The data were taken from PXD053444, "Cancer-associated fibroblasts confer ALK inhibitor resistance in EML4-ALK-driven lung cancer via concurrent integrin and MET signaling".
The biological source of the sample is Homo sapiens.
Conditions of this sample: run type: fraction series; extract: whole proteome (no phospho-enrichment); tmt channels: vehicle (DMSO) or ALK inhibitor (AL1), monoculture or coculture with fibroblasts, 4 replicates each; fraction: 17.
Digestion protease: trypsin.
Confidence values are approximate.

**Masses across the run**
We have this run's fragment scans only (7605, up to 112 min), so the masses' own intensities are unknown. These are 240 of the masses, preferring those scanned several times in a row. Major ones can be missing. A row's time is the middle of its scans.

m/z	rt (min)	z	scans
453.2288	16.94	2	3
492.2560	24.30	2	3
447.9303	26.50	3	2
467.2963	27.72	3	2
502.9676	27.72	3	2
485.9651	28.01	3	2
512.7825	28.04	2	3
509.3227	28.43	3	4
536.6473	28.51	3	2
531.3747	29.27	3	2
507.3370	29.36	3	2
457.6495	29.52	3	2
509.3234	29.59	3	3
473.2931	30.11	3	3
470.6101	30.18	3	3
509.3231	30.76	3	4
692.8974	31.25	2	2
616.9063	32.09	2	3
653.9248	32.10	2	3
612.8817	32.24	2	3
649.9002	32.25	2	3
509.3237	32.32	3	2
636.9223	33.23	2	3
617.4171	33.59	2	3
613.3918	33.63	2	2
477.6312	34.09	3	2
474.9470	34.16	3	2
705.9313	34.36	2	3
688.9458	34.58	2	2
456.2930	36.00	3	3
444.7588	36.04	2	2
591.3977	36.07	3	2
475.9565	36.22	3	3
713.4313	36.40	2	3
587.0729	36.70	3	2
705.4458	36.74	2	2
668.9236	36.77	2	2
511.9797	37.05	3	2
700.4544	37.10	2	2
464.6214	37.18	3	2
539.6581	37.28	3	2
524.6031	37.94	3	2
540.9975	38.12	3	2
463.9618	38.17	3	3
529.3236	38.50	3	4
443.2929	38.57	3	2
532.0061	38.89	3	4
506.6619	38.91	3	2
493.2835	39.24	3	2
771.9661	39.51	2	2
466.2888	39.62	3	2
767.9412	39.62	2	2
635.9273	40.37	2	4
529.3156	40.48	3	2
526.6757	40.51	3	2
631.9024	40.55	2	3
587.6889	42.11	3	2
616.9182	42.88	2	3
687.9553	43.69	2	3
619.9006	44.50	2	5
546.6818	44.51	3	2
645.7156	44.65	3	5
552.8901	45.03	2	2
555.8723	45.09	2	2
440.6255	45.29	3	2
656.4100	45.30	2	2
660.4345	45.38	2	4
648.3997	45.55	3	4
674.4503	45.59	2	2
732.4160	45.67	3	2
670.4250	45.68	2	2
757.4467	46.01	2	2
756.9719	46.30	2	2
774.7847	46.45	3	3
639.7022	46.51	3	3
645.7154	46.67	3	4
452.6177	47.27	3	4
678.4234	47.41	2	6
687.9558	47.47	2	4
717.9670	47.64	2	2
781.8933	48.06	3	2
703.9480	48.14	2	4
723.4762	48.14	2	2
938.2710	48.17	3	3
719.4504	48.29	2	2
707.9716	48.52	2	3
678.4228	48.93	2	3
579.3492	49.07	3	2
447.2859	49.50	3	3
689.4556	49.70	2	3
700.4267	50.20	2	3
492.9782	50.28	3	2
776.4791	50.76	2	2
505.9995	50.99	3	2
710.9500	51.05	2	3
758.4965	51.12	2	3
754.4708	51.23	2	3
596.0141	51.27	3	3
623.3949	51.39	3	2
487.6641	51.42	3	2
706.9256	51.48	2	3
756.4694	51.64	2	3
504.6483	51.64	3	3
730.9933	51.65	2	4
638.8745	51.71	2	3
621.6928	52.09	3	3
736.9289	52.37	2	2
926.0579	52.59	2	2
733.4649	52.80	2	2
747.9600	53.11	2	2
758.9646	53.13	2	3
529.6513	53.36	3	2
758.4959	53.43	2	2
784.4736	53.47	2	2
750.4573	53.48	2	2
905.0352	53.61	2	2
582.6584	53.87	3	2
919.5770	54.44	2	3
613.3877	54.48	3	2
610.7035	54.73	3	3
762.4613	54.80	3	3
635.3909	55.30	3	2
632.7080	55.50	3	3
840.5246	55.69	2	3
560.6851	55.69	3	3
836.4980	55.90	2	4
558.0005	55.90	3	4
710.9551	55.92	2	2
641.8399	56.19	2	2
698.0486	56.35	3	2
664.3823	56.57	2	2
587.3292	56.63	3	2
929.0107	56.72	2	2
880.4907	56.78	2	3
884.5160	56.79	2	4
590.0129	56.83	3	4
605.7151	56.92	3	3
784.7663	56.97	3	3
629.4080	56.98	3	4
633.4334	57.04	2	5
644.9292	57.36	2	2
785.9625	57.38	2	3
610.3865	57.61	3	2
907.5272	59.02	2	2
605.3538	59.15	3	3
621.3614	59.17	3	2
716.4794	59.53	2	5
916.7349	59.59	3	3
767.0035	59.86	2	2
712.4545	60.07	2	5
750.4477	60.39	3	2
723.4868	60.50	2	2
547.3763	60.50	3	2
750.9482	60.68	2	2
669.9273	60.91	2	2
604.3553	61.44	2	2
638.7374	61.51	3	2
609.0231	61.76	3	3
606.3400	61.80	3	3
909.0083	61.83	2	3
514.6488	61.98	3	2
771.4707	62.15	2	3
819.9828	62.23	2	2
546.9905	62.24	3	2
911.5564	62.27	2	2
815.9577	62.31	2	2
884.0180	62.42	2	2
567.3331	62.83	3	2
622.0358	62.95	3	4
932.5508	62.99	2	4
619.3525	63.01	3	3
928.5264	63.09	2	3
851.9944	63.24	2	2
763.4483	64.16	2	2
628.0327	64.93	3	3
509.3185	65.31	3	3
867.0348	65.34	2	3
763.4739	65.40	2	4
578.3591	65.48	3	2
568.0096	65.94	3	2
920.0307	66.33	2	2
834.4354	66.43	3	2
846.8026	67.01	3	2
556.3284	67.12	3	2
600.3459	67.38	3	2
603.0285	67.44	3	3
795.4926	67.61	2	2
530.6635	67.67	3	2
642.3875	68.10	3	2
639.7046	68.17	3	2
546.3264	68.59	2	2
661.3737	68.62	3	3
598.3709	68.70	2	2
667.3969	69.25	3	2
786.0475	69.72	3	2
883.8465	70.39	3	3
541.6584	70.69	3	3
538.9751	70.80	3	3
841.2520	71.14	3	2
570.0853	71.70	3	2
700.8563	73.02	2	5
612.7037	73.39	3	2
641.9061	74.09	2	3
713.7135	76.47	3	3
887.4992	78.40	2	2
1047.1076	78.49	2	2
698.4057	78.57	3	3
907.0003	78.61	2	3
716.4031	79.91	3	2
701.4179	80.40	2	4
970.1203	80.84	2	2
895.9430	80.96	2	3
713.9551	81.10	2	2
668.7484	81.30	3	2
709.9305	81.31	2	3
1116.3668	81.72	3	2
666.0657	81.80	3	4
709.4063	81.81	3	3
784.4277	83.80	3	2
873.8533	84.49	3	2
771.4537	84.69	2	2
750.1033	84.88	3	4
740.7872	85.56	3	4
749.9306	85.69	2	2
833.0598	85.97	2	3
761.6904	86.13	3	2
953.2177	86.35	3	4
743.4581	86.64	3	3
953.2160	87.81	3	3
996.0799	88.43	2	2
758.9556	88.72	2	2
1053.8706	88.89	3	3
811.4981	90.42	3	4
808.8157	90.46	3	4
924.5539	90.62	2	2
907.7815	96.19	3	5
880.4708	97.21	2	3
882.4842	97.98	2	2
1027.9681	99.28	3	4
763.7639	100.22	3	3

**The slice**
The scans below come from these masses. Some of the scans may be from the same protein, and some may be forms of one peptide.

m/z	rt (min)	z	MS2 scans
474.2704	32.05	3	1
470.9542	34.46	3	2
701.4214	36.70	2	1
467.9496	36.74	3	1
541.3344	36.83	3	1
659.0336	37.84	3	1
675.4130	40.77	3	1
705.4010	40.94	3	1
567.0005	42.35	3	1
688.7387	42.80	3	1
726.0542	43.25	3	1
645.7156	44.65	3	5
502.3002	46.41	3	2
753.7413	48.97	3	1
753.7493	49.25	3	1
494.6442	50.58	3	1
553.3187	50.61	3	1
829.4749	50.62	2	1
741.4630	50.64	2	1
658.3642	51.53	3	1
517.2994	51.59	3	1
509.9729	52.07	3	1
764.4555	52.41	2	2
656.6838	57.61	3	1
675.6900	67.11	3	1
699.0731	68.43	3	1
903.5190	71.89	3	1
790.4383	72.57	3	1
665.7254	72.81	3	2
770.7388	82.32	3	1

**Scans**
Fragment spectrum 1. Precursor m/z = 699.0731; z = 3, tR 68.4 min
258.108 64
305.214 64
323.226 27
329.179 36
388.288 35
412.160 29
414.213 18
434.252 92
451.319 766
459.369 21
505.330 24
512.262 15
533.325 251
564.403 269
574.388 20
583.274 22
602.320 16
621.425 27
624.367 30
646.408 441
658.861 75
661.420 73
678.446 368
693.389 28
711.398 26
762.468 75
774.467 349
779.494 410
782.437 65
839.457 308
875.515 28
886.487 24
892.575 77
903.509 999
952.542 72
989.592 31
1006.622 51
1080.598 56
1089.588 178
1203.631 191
Peaks accounted for: 451.319 (y1 +K[TMTpro]); 564.403 (y2 +I); 678.446 (y3 +N); 779.494 (y4 +T); 892.575 (y5 +L); 1006.622 (y6 +N); 434.252 (b1 +[TMTpro]-E); 533.325 (b2 +V); 646.408 (b3 +I); 774.467 (b4 +Q); 903.509 (b5 +E); 1089.588 (b6 +W); 1203.631 (b7 +N); 661.420 (y3-NH3); 762.468 (y4-NH3); 989.592 (y6-NH3); 886.487 (b5-NH3); 505.330 (a2); 875.515 (a5); 258.108 (int QE); 329.179 (int NLT); 414.213 (int WNL); 305.214 (intact tag)
Top hit: [TMTpro]-EVIQEWNLTNIK[TMTpro] [99%]
Source protein: Talin-1 (TLN1, Q9Y490)

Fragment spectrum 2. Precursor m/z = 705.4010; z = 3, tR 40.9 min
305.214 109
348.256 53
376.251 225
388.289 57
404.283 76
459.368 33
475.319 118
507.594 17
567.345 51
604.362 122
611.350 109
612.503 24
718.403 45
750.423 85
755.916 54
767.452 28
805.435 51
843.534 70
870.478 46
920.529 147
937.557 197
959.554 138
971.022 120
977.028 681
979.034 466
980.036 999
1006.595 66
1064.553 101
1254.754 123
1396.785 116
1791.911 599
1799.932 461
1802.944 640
Peaks accounted for: 611.350 (y2 +C[Carbamidomethyl]K[TMTpro]); 767.452 (y3 +R); 937.557 (y5 +GI); 1396.785 (y10); 755.916 (y11^2+ +N); 376.251 (b1 +[TMTpro]-A); 475.319 (b2 +V); 604.362 (b3 +E); 718.403 (b4 +N); 805.435 (b5 +S); 1064.553 (b8 +STA); 750.423 (y3-NH3); 920.529 (y5-NH3); 348.256 (a1); 305.214 (intact tag)
Top hit: [TMTpro]-AVENSSTAIGIRC[Carbamidomethyl]K[TMTpro] [99%]
Source protein: Proteasome subunit alpha type-3 (PSMA3, P25788)

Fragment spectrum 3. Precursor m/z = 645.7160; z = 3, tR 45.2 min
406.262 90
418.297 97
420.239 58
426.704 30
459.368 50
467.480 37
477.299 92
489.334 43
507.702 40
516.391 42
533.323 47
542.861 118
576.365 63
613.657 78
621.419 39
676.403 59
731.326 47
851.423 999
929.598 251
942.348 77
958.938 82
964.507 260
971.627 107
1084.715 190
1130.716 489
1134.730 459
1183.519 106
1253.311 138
Peaks accounted for: 621.419 (y3 +GLK[TMTpro]); 971.627 (y6 +PPR); 1084.715 (y7 +I); 542.861 (y7^2+); 406.262 (b1 +[TMTpro]-T); 477.299 (b2 +A); 576.365 (b3 +V); 851.423 (b5 +C[Carbamidomethyl]D); 964.507 (b6 +I)
Top hit: [TMTpro]-TAVC[Carbamidomethyl]DIPPRGLK[TMTpro] [99%]
Source protein: Tubulin beta-4A chain (TUBB4A, P04350) (or a close relative)

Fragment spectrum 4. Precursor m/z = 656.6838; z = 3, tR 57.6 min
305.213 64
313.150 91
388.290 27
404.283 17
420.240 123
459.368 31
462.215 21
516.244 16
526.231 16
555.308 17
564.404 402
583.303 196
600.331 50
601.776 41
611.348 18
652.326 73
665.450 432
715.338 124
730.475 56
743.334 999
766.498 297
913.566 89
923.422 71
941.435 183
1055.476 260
Peaks accounted for: 564.404 (y2 +LK[TMTpro]); 665.450 (y3 +T); 766.498 (y4 +T); 913.566 (y5 +F); 420.240 (b1 +[TMTpro]-D); 583.303 (b2 +Y); 743.334 (b3 +C[Carbamidomethyl]); 941.435 (b5 +PT); 1055.476 (b6 +N); 923.422 (b5-H2O); 555.308 (a2); 715.338 (a3); 313.150 (int PTN); 305.213 (intact tag)
Top hit: [TMTpro]-DYC[Carbamidomethyl]PTNFTTLK[TMTpro] [99%]
Source protein: SH3 domain-binding protein 4 (SH3BP4, Q9P0V3)

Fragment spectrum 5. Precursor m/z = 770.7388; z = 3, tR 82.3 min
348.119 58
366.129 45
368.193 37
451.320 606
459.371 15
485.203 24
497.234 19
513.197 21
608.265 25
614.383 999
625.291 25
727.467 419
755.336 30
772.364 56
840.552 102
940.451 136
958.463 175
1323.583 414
Peaks accounted for: 451.320 (y1 +K[TMTpro]); 614.383 (y2 +Y); 727.467 (y3 +L); 840.552 (y4 +L); 368.193 (b4); 497.234 (b5 +E); 625.291 (b7 +GA); 772.364 (b8 +F); 958.463 (b10 +SV); 1323.583 (b13 +YSD); 608.265 (b7-NH3); 755.336 (b8-NH3); 940.451 (b10-H2O); 348.119 (int YSD-H2O); 366.129 (int YSD); 513.197 (int YSDF)
Top hit: NGPVEGAFSVYSDFLLYK[TMTpro] [99%]
Source protein: Cathepsin B (CTSB, P07858)

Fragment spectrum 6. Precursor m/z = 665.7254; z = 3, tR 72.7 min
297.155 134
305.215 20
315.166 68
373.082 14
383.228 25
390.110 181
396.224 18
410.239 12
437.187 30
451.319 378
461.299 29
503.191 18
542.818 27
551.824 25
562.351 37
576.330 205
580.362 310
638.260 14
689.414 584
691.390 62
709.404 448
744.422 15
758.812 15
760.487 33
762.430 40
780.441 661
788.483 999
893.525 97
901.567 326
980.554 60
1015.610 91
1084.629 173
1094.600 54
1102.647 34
Peaks accounted for: 451.319 (y1 +K[TMTpro]); 580.362 (y2 +E); 709.404 (y3 +E); 780.441 (y4 +A); 893.525 (y5 +L); 980.554 (y6 +S); 1094.600 (y7 +N); 461.299 (b2 +[TMTpro]-GV); 576.330 (b3 +D); 689.414 (b4 +L); 788.483 (b5 +V); 901.567 (b6 +L); 1015.610 (b7 +N); 1102.647 (b8 +S); 562.351 (y2-H2O); 691.390 (y3-H2O); 762.430 (y4-H2O); 1084.629 (b8-H2O); 760.487 (a5); 297.155 (int LNS-H2O); 315.166 (int LNS); 305.215 (intact tag)
Top hit: [TMTpro]-GVDLVLNSLAEEK[TMTpro] [99%]
Source protein: Fatty acid synthase (FASN, P49327)

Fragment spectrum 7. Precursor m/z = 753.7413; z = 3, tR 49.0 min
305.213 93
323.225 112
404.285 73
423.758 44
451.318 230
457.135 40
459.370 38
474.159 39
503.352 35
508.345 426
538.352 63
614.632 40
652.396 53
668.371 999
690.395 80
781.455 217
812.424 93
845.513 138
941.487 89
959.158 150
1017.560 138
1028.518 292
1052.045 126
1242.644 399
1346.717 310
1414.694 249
Peaks accounted for: 451.318 (y1 +K[TMTpro]); 508.345 (y2 +G); 668.371 (y3 +C[Carbamidomethyl]); 781.455 (y4 +I); 941.487 (y5 +C[Carbamidomethyl]); 1028.518 (y6 +S); 1242.644 (y8 +TL); 1414.694 (y10 +GD); 404.285 (b1 +[TMTpro]-V); 503.352 (b2 +V); 845.513 (b5 +RAD); 1017.560 (b7 +GD); 305.213 (intact tag)
Top hit: [TMTpro]-VVRADGDTLSC[Carbamidomethyl]IC[Carbamidomethyl]GK[TMTpro] [99%]
Source protein: Inositol 1,4,5-trisphosphate receptor-interacting protein (ITPRIP, Q8IWB1)

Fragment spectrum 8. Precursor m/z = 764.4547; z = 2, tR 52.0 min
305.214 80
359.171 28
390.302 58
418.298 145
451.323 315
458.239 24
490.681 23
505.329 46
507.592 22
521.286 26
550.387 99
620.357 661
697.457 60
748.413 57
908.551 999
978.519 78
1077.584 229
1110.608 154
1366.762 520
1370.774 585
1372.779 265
Peaks accounted for: 451.323 (y1 +K[TMTpro]); 550.387 (y2 +V); 697.457 (y3 +F); 908.551 (y5 +PN); 1110.608 (y7 +SD); 418.298 (b1 +[TMTpro]-I); 505.329 (b2 +S); 620.357 (b3 +D); 978.519 (b6 +PNF); 1077.584 (b7 +V); 390.302 (a1); 359.171 (int PNF); 458.239 (int PNFV); 305.214 (intact tag)
Top hit: [TMTpro]-ISDPNFVK[TMTpro] [99%]
Source protein: Phosphatidylinositol 4-kinase type 2-alpha (PI4K2A, Q9BTU6)

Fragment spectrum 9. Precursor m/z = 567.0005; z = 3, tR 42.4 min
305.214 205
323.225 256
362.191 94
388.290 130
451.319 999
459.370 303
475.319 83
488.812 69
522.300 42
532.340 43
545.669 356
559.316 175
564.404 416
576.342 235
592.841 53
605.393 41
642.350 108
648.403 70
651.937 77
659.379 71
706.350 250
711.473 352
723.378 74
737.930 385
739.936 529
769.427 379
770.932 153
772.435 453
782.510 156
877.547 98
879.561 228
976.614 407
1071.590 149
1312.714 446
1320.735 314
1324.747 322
Peaks accounted for: 451.319 (y1 +K[TMTpro]); 564.404 (y2 +I); 711.473 (y3 +F); 782.510 (y4 +A); 879.561 (y5 +P); 976.614 (y6 +P); 488.812 (y6^2+); 576.342 (b2 +[TMTpro]-RD); 723.378 (b3 +M[Oxidation]); 362.191 (b3^2+); 559.316 (b2-NH3); 659.379 (b3-CH4SO); 706.350 (b3-NH3); 1071.590 (b7-CH4SO); 545.669 (parent-CH4SO^3+); 305.214 (intact tag)
Top hit: [TMTpro]-RDM[Oxidation]PPAFIK[TMTpro] [99%]
Source protein: Vinculin (VCL, P18206)

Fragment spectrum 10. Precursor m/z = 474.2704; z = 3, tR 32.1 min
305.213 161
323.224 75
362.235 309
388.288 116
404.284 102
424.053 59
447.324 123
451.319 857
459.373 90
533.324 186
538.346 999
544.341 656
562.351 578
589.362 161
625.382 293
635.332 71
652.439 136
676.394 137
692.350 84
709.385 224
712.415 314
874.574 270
Peaks accounted for: 451.319 (y1 +K[TMTpro]); 538.346 (y2 +S); 625.382 (y3 +S); 712.415 (y4 +S); 362.235 (b1 +[TMTpro]-G); 562.351 (b3 +IS); 709.385 (b4 +M[Oxidation]); 544.341 (b3-H2O); 447.324 (a2); 305.213 (intact tag)
Top hit: [TMTpro]-GISM[Oxidation]SSSK[TMTpro] [99%]
Source protein: Talin-1 (TLN1, Q9Y490)

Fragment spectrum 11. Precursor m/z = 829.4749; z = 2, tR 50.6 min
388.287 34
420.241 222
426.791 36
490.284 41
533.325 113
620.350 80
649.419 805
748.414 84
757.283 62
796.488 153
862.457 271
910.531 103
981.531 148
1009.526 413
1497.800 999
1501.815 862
Peaks accounted for: 649.419 (y3 +PTK[TMTpro]); 796.488 (y4 +F); 910.531 (y5 +N); 420.241 (b1 +[TMTpro]-D); 533.325 (b2 +L); 620.350 (b3 +S); 748.414 (b4 +Q); 862.457 (b5 +N); 1009.526 (b6 +F); 981.531 (a6)
Top hit: [TMTpro]-DLSQNFPTK[TMTpro] [99%]
Source protein: UDP-glucose:glycoprotein glucosyltransferase 1 (UGGT1, Q9NYU2)

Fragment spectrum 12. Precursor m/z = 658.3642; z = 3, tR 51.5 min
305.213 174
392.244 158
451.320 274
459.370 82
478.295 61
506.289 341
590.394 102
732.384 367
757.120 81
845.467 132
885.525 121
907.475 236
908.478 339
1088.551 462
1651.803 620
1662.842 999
Peaks accounted for: 451.320 (y1 +K[TMTpro]); 885.525 (y4 +FMR); 392.244 (b1 +[TMTpro]-S); 506.289 (b2 +N); 732.384 (b4 +PE); 845.467 (b5 +I); 1088.551 (b7 +QD); 590.394 (y2-NH3); 478.295 (a2); 305.213 (intact tag)
Top hit: [TMTpro]-SNPEIQDFMRK[TMTpro] [99%]
Source protein: Beta-hexosaminidase subunit alpha (HEXA, P06865)

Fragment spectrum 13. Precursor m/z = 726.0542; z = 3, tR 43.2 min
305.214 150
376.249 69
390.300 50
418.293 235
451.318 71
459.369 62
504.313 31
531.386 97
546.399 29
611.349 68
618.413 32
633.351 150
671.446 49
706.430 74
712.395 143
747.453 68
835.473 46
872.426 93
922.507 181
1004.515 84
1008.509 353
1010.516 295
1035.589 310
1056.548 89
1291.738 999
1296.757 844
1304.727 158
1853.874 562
Peaks accounted for: 451.318 (y1 +K[TMTpro]); 611.349 (y2 +C[Carbamidomethyl]); 712.395 (y3 +T); 872.426 (y4 +C[Carbamidomethyl]); 1056.548 (y6 +AL); 376.249 (b1 +[TMTpro]-A); 504.313 (b2 +Q); 633.351 (b3 +E); 1304.727 (b9); 1004.515 (b6-NH3); 305.214 (intact tag)
Top hit: [TMTpro]-AQETRMVALC[Carbamidomethyl]TC[Carbamidomethyl]K[TMTpro] [99%]
Source protein: CDGSH iron-sulfur domain-containing protein 3, mitochondrial (CISD3, P0C7P0)

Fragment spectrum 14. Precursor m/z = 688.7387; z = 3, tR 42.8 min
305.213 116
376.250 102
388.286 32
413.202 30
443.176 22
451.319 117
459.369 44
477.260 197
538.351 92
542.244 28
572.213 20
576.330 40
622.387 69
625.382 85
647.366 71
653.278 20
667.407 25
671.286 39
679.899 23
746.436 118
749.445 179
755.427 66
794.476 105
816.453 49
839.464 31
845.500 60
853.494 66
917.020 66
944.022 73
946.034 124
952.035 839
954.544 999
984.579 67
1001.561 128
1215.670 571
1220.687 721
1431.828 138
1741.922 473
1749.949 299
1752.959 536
Peaks accounted for: 451.319 (y1 +K[TMTpro]); 538.351 (y2 +S); 749.445 (y4 +PN); 794.476 (y12^2+); 477.260 (b2 +[TMTpro]-GD); 576.330 (b3 +V); 647.366 (b4 +A); 746.436 (b5 +V); 845.500 (b6 +V); 984.579 (b7-NH3); 305.213 (intact tag)
Top hit: [TMTpro]-GDVAVVRINSPNSK[TMTpro] [99%]
Source protein: Trifunctional enzyme subunit alpha, mitochondrial (HADHA, P40939)

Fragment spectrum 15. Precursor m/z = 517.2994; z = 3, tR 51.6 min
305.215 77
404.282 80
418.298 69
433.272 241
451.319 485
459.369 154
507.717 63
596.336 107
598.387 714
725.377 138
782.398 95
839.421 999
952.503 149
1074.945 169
Peaks accounted for: 451.319 (y1 +K[TMTpro]); 598.387 (y2 +F); 433.272 (b1 +[TMTpro]-Q); 596.336 (b2 +Y); 725.377 (b3 +E); 782.398 (b4 +G); 839.421 (b5 +G); 952.503 (b6 +I); 305.215 (intact tag)
Top hit: [TMTpro]-QYEGGIFK[TMTpro] [99%]
Source protein: Uridine 5'-monophosphate synthase (UMPS, P11172)

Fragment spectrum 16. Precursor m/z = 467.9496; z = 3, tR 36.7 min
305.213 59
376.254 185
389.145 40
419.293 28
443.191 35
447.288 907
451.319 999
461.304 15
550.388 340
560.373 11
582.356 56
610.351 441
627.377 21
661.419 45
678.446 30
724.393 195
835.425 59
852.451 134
Peaks accounted for: 451.319 (y1 +K[TMTpro]); 550.388 (y2 +V); 678.446 (y3 +Q); 376.254 (b1 +[TMTpro]-A); 447.288 (b2 +A); 610.351 (b3 +Y); 724.393 (b4 +N); 852.451 (b5 +Q); 661.419 (y3-NH3); 835.425 (b5-NH3); 419.293 (a2); 582.356 (a3); 305.213 (intact tag)
Top hit: [TMTpro]-AAYNQVK[TMTpro] [99%]
Source protein: Cytochrome b-c1 complex subunit 2, mitochondrial (UQCRC2, P22695)

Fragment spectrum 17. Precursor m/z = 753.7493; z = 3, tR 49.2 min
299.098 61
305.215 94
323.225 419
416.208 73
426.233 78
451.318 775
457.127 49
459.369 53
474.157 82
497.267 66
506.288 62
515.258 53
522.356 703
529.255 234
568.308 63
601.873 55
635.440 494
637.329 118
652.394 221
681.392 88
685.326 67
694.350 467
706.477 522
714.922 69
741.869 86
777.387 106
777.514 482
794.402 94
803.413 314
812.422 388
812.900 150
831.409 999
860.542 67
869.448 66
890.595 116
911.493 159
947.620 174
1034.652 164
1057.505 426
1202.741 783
Peaks accounted for: 451.318 (y1 +K[TMTpro]); 522.356 (y2 +A); 635.440 (y3 +L); 706.477 (y4 +A); 777.514 (y5 +A); 890.595 (y6 +L); 947.620 (y7 +G); 1034.652 (y8 +S); 1202.741 (y10 +PA); 601.873 (y10^2+); 714.922 (y12^2+ +PE); 506.288 (b2 +[TMTpro]-SN); 637.329 (b3 +M); 694.350 (b4 +G); 831.409 (b5 +H); 416.208 (b5^2+); 1057.505 (b7 +PE); 529.255 (b7^2+); 685.326 (b11^2+); 741.869 (b12^2+ +L); 777.387 (b13^2+ +A); 812.900 (b14^2+ +A); 869.448 (b15^2+ +L); 803.413 (a5); 426.233 (int PASGL); 497.267 (int PASGLA); 305.215 (intact tag)
Top hit: [TMTpro]-SNMGHPEPASGLAALAK[TMTpro] [99%]
Source protein: Fatty acid synthase (FASN, P49327)

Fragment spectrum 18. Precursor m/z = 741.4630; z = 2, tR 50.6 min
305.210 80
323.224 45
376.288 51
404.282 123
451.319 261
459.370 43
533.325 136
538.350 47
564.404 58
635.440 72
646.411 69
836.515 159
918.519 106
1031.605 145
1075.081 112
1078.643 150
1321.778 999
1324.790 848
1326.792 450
Peaks accounted for: 451.319 (y1 +K[TMTpro]); 564.404 (y2 +I); 635.440 (y3 +A); 836.515 (y5 +SN); 1078.643 (y7 +EI); 404.282 (b1 +[TMTpro]-V); 533.325 (b2 +E); 646.411 (b3 +I); 918.519 (b6 +SNA); 1031.605 (b7 +I); 376.288 (a1)
Top hit: [TMTpro]-VEISNAIK[TMTpro] [99%]
Source protein: Nuclear autoantigen Sp-100 (SP100, P23497)

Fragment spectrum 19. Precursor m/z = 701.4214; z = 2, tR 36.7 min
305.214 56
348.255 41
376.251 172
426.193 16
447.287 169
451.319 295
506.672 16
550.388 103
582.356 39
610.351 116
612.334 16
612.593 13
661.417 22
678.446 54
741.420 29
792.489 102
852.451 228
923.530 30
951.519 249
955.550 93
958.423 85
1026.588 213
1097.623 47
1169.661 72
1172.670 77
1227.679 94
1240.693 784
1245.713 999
Same neutral mass as scan 16, at another charge and at about the same time. Recurring here: that scan's b1, b2, b3, b5, y1, y2 and y3.
Peaks accounted for: 451.319 (y1 +K[TMTpro]); 550.388 (y2 +V); 678.446 (y3 +Q); 792.489 (y4 +N); 955.550 (y5 +Y); 1026.588 (y6 +A); 376.251 (b1 +[TMTpro]-A); 447.287 (b2 +A); 610.351 (b3 +Y); 852.451 (b5 +NQ); 951.519 (b6 +V); 661.417 (y3-NH3); 348.255 (a1); 582.356 (a3); 923.530 (a6); 305.214 (intact tag)
Top hit: [TMTpro]-AAYNQVK[TMTpro] [99%]
Source protein: Cytochrome b-c1 complex subunit 2, mitochondrial (UQCRC2, P22695)

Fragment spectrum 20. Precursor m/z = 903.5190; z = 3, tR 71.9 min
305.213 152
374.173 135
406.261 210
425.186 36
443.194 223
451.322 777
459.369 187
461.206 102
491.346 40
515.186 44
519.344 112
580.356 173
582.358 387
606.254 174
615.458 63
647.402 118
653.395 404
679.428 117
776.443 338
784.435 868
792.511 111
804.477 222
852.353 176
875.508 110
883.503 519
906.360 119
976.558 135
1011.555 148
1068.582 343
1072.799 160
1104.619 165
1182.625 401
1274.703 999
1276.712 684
Peaks accounted for: 451.322 (y1 +K[TMTpro]); 580.356 (y2 +E); 679.428 (y3 +V); 792.511 (y4 +I); 406.261 (b1 +[TMTpro]-T); 519.344 (b2 +L); 647.402 (b3 +Q); 776.443 (b4 +E); 875.508 (b5 +V); 976.558 (b6 +T); 1104.619 (b7 +Q); 491.346 (a2); 305.213 (intact tag)
Top hit: [TMTpro]-TLQEVTQLSQEAQRIVEK[TMTpro] [99%]
Source protein: Trifunctional enzyme subunit alpha, mitochondrial (HADHA, P40939)

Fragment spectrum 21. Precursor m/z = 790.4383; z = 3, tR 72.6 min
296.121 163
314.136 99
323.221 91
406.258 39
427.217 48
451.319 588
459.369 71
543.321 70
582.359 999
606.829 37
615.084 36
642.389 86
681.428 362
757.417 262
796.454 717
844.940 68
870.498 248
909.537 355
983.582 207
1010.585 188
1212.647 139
Peaks accounted for: 451.319 (y1 +K[TMTpro]); 582.359 (y2 +M); 681.428 (y3 +V); 796.454 (y4 +D); 909.537 (y5 +L); 1010.585 (y6 +T); 406.258 (b1 +[TMTpro]-T); 543.321 (b2 +H); 642.389 (b3 +V); 757.417 (b4 +D); 870.498 (b5 +I); 983.582 (b6 +L); 1212.647 (b8 +ND); 606.829 (b8^2+); 844.940 (b12^2+)
Top hit: [TMTpro]-THVDILNDFTLDVMK[TMTpro] [99%]
Source protein: Uridine 5'-monophosphate synthase (UMPS, P11172)

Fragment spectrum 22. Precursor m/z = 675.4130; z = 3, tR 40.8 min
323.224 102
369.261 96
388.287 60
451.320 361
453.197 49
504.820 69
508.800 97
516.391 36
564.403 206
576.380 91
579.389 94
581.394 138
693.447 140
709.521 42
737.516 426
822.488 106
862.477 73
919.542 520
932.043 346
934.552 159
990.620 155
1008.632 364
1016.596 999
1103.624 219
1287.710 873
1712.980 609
Peaks accounted for: 451.320 (y1 +K[TMTpro]); 564.403 (y2 +L); 693.447 (y3 +E); 822.488 (y4 +E); 919.542 (y5 +P); 1016.596 (y6 +P); 508.800 (y6^2+); 1103.624 (y7 +S); 1287.710 (y9 +PS); 737.516 (b1 +[TMTpro]-K[TMTpro]); 369.261 (b1^2+); 1008.632 (b4 +PSS); 504.820 (b4^2+); 990.620 (b4-H2O); 709.521 (a1); 453.197 (int PPEE)
Top hit: [TMTpro]-K[TMTpro]PSSPPEELK[TMTpro] [99%]
Source protein: Urokinase-type plasminogen activator (PLAU, P00749)

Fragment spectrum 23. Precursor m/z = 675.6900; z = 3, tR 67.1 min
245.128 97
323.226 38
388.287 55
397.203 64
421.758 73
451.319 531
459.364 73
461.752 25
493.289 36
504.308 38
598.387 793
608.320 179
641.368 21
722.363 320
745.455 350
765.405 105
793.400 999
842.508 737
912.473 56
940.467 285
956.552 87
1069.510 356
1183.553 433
Peaks accounted for: 451.319 (y1 +K[TMTpro]); 598.387 (y2 +F); 745.455 (y3 +F); 842.508 (y4 +P); 421.758 (y4^2+); 956.552 (y5 +N); 493.289 (b2 +[TMTpro]-ST); 608.320 (b3 +D); 722.363 (b4 +N); 793.400 (b5 +A); 940.467 (b6 +F); 1069.510 (b7 +E); 1183.553 (b8 +N); 765.405 (a5); 912.473 (a6); 245.128 (int PF)
Top hit: [TMTpro]-STDNAFENPFFK[TMTpro] [99%]
Source protein: Disabled homolog 2 (DAB2, P98082)

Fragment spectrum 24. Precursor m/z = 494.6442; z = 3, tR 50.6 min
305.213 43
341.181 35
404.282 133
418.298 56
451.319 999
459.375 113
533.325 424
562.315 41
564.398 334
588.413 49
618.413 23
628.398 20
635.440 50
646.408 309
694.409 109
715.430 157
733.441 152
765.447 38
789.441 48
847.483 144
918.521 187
The same neutral mass as scan 18, at another charge and at about the same time. The peaks in common include that scan's b1, b2, b3, b6, y1, y2 and y3.
Peaks accounted for: 451.319 (y1 +K[TMTpro]); 564.398 (y2 +I); 635.440 (y3 +A); 404.282 (b1 +[TMTpro]-V); 533.325 (b2 +E); 646.408 (b3 +I); 733.441 (b4 +S); 847.483 (b5 +N); 918.521 (b6 +A); 628.398 (b3-H2O); 715.430 (b4-H2O); 618.413 (a3); 305.213 (intact tag)
Top hit: [TMTpro]-VEISNAIK[TMTpro] [99%]
Source protein: Nuclear autoantigen Sp-100 (SP100, P23497)

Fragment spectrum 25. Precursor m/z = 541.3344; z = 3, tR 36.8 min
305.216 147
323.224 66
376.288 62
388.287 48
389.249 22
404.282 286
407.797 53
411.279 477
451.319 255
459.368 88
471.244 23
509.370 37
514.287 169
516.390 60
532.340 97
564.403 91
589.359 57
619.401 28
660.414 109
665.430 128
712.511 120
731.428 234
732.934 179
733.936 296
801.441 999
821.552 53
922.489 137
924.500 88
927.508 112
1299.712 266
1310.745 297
Peaks accounted for: 451.319 (y1 +K[TMTpro]); 564.403 (y2 +I); 821.552 (y4 +TR); 411.279 (y4^2+); 404.282 (b1 +[TMTpro]-V); 532.340 (b2 +Q); 589.359 (b3 +G); 801.441 (b5 +PD); 376.288 (a1); 305.216 (intact tag)
Top hit: [TMTpro]-VQGPDTRIK[TMTpro] [99%]
Source protein: Protein TANC1 (TANC1, Q9C0D5)

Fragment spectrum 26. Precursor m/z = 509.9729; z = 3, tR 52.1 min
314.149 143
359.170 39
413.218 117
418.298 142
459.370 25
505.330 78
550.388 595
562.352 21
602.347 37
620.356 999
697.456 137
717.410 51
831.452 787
The same neutral mass as scan 8, in a different charge state and at about the same time. Shared peaks include that scan's b1, b2, b3, y2 and y3.
Peaks accounted for: 550.388 (y2 +VK[TMTpro]); 697.456 (y3 +F); 418.298 (b1 +[TMTpro]-I); 505.330 (b2 +S); 620.356 (b3 +D); 717.410 (b4 +P); 831.452 (b5 +N); 602.347 (b3-H2O); 359.170 (int PNF)
Top hit: [TMTpro]-ISDPNFVK[TMTpro] [99%]
Source protein: Phosphatidylinositol 4-kinase type 2-alpha (PI4K2A, Q9BTU6)

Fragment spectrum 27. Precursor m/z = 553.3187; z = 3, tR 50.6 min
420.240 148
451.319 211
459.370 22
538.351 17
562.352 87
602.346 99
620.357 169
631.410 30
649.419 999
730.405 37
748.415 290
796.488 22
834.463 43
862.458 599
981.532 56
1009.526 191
Same neutral mass as scan 11, at another charge and at about the same time. Recurring here: scan 11's b1, b3, b4, b5, b6, y3 and y4.
Peaks accounted for: 451.319 (y1 +K[TMTpro]); 649.419 (y3 +PT); 796.488 (y4 +F); 420.240 (b1 +[TMTpro]-D); 620.357 (b3 +LS); 748.415 (b4 +Q); 862.458 (b5 +N); 1009.526 (b6 +F); 631.410 (y3-H2O); 602.346 (b3-H2O); 730.405 (b4-H2O); 834.463 (a5); 981.532 (a6)
Top hit: [TMTpro]-DLSQNFPTK[TMTpro] [99%]
Source protein: UDP-glucose:glycoprotein glucosyltransferase 1 (UGGT1, Q9NYU2)

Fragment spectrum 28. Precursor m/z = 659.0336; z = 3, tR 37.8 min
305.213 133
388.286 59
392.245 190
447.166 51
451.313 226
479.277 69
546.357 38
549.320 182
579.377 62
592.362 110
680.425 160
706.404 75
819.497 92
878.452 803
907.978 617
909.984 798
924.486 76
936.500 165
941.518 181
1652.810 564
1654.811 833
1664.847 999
Peaks accounted for: 579.377 (y2 +QK[TMTpro]); 680.425 (y3 +T); 549.320 (y6^2+ +NFR); 392.245 (b1 +[TMTpro]-S); 479.277 (b2 +S); 592.362 (b3 +L); 706.404 (b4 +N); 878.452 (b6 +GD); 819.497 (y4-NH3); 305.213 (intact tag)
Top hit: [TMTpro]-SSLNGDNFRTQK[TMTpro] [99%]
Source protein: Leucyl-cystinyl aminopeptidase (LNPEP, Q9UIQ6)

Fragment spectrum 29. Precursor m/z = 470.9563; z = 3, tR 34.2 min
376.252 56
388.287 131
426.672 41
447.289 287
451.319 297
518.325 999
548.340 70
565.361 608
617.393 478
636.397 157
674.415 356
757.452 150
Peaks accounted for: 451.319 (y1 +K[TMTpro]); 565.361 (y2 +N); 636.397 (y3 +A); 376.252 (b1 +[TMTpro]-A); 447.289 (b2 +A); 518.325 (b3 +A); 617.393 (b4 +V); 674.415 (b5 +G); 548.340 (y2-NH3); 757.452 (b6-H2O)
Top hit: [TMTpro]-AAAVGTANK[TMTpro] [99%]
Source protein: Vinculin (VCL, P18206)

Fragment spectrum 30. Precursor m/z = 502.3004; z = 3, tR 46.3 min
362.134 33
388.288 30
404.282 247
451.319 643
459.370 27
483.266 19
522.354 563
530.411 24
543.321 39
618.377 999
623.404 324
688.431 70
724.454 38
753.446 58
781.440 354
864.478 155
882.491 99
Peaks accounted for: 451.319 (y1 +K[TMTpro]); 522.354 (y2 +A); 623.404 (y3 +T); 724.454 (y4 +T); 404.282 (b1 +[TMTpro]-V); 618.377 (b3 +VD); 781.440 (b4 +Y); 882.491 (b5 +T); 864.478 (b5-H2O); 753.446 (a4)
Top hit: [TMTpro]-VVDYTTAK[TMTpro] [99%]
Source protein: Ras-related protein Rab-1A (RAB1A, P62820)

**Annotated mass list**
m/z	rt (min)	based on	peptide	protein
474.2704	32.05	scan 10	[TMTpro]-GISM[Oxidation]SSSK[TMTpro]	TLN1
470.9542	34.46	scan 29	[TMTpro]-AAAVGTANK[TMTpro]	VCL
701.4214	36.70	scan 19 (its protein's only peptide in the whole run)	[TMTpro]-AAYNQVK[TMTpro]	UQCRC2 (rests on one peptide)
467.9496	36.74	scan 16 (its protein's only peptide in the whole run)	[TMTpro]-AAYNQVK[TMTpro]	UQCRC2 (rests on one peptide)
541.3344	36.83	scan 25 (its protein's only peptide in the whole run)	[TMTpro]-VQGPDTRIK[TMTpro]	TANC1 (rests on one peptide)
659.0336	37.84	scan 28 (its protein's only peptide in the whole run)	[TMTpro]-SSLNGDNFRTQK[TMTpro]	LNPEP (rests on one peptide)
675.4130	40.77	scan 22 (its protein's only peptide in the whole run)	[TMTpro]-K[TMTpro]PSSPPEELK[TMTpro]	PLAU (rests on one peptide)
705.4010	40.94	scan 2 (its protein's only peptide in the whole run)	[TMTpro]-AVENSSTAIGIRC[Carbamidomethyl]K[TMTpro]	PSMA3 (rests on one peptide)
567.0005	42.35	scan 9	[TMTpro]-RDM[Oxidation]PPAFIK[TMTpro]	VCL
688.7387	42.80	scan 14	[TMTpro]-GDVAVVRINSPNSK[TMTpro]	HADHA
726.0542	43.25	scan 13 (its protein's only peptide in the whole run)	[TMTpro]-AQETRMVALC[Carbamidomethyl]TC[Carbamidomethyl]K[TMTpro]	CISD3 (rests on one peptide)
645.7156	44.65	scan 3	[TMTpro]-TAVC[Carbamidomethyl]DIPPRGLK[TMTpro]	TUBB4A (or a close relative)
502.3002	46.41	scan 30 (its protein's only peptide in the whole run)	[TMTpro]-VVDYTTAK[TMTpro]	RAB1A (rests on one peptide)
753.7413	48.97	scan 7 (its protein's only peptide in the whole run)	[TMTpro]-VVRADGDTLSC[Carbamidomethyl]IC[Carbamidomethyl]GK[TMTpro]	ITPRIP (rests on one peptide)
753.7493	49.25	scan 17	[TMTpro]-SNMGHPEPASGLAALAK[TMTpro]	FASN
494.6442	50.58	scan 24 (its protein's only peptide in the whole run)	[TMTpro]-VEISNAIK[TMTpro]	SP100 (rests on one peptide)
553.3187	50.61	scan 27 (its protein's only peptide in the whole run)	[TMTpro]-DLSQNFPTK[TMTpro]	UGGT1 (rests on one peptide)
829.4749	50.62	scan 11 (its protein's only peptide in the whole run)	[TMTpro]-DLSQNFPTK[TMTpro]	UGGT1 (rests on one peptide)
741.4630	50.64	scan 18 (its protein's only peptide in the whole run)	[TMTpro]-VEISNAIK[TMTpro]	SP100 (rests on one peptide)
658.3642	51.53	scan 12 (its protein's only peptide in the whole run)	[TMTpro]-SNPEIQDFMRK[TMTpro]	HEXA (rests on one peptide)
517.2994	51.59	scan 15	[TMTpro]-QYEGGIFK[TMTpro]	UMPS
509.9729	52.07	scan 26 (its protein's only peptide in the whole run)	[TMTpro]-ISDPNFVK[TMTpro]	PI4K2A (rests on one peptide)
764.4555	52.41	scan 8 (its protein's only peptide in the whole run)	[TMTpro]-ISDPNFVK[TMTpro]	PI4K2A (rests on one peptide)
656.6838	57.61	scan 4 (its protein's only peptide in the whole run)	[TMTpro]-DYC[Carbamidomethyl]PTNFTTLK[TMTpro]	SH3BP4 (rests on one peptide)
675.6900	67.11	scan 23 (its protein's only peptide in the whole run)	[TMTpro]-STDNAFENPFFK[TMTpro]	DAB2 (rests on one peptide)
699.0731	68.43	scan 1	[TMTpro]-EVIQEWNLTNIK[TMTpro]	TLN1
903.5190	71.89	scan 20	[TMTpro]-TLQEVTQLSQEAQRIVEK[TMTpro]	HADHA
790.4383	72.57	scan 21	[TMTpro]-THVDILNDFTLDVMK[TMTpro]	UMPS
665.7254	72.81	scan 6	[TMTpro]-GVDLVLNSLAEEK[TMTpro]	FASN
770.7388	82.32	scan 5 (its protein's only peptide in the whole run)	NGPVEGAFSVYSDFLLYK[TMTpro]	CTSB (rests on one peptide)

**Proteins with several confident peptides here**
- Scans 1 and 10: 2 peptides of Talin-1 (TLN1, Q9Y490). These scans cover residues 346-357 and 1307-1314 of its 2541 residues.
- Scans 6 and 17: 2 peptides of Fatty acid synthase (FASN, P49327). These scans cover residues 327-343 and 1740-1752 of its 2511 residues.
- Scans 9 and 29: 2 peptides of Vinculin (VCL, P18206). These scans cover residues 72-80 and 647-655 of its 1134 residues.
- Scans 14 and 20: 2 peptides of Trifunctional enzyme subunit alpha, mitochondrial (HADHA, P40939). These scans cover residues 47-60 and 112-129 of its 763 residues.
- Scans 15 and 21: 2 peptides of Uridine 5'-monophosphate synthase (UMPS, P11172). These scans cover residues 282-296 and 325-332 of its 480 residues.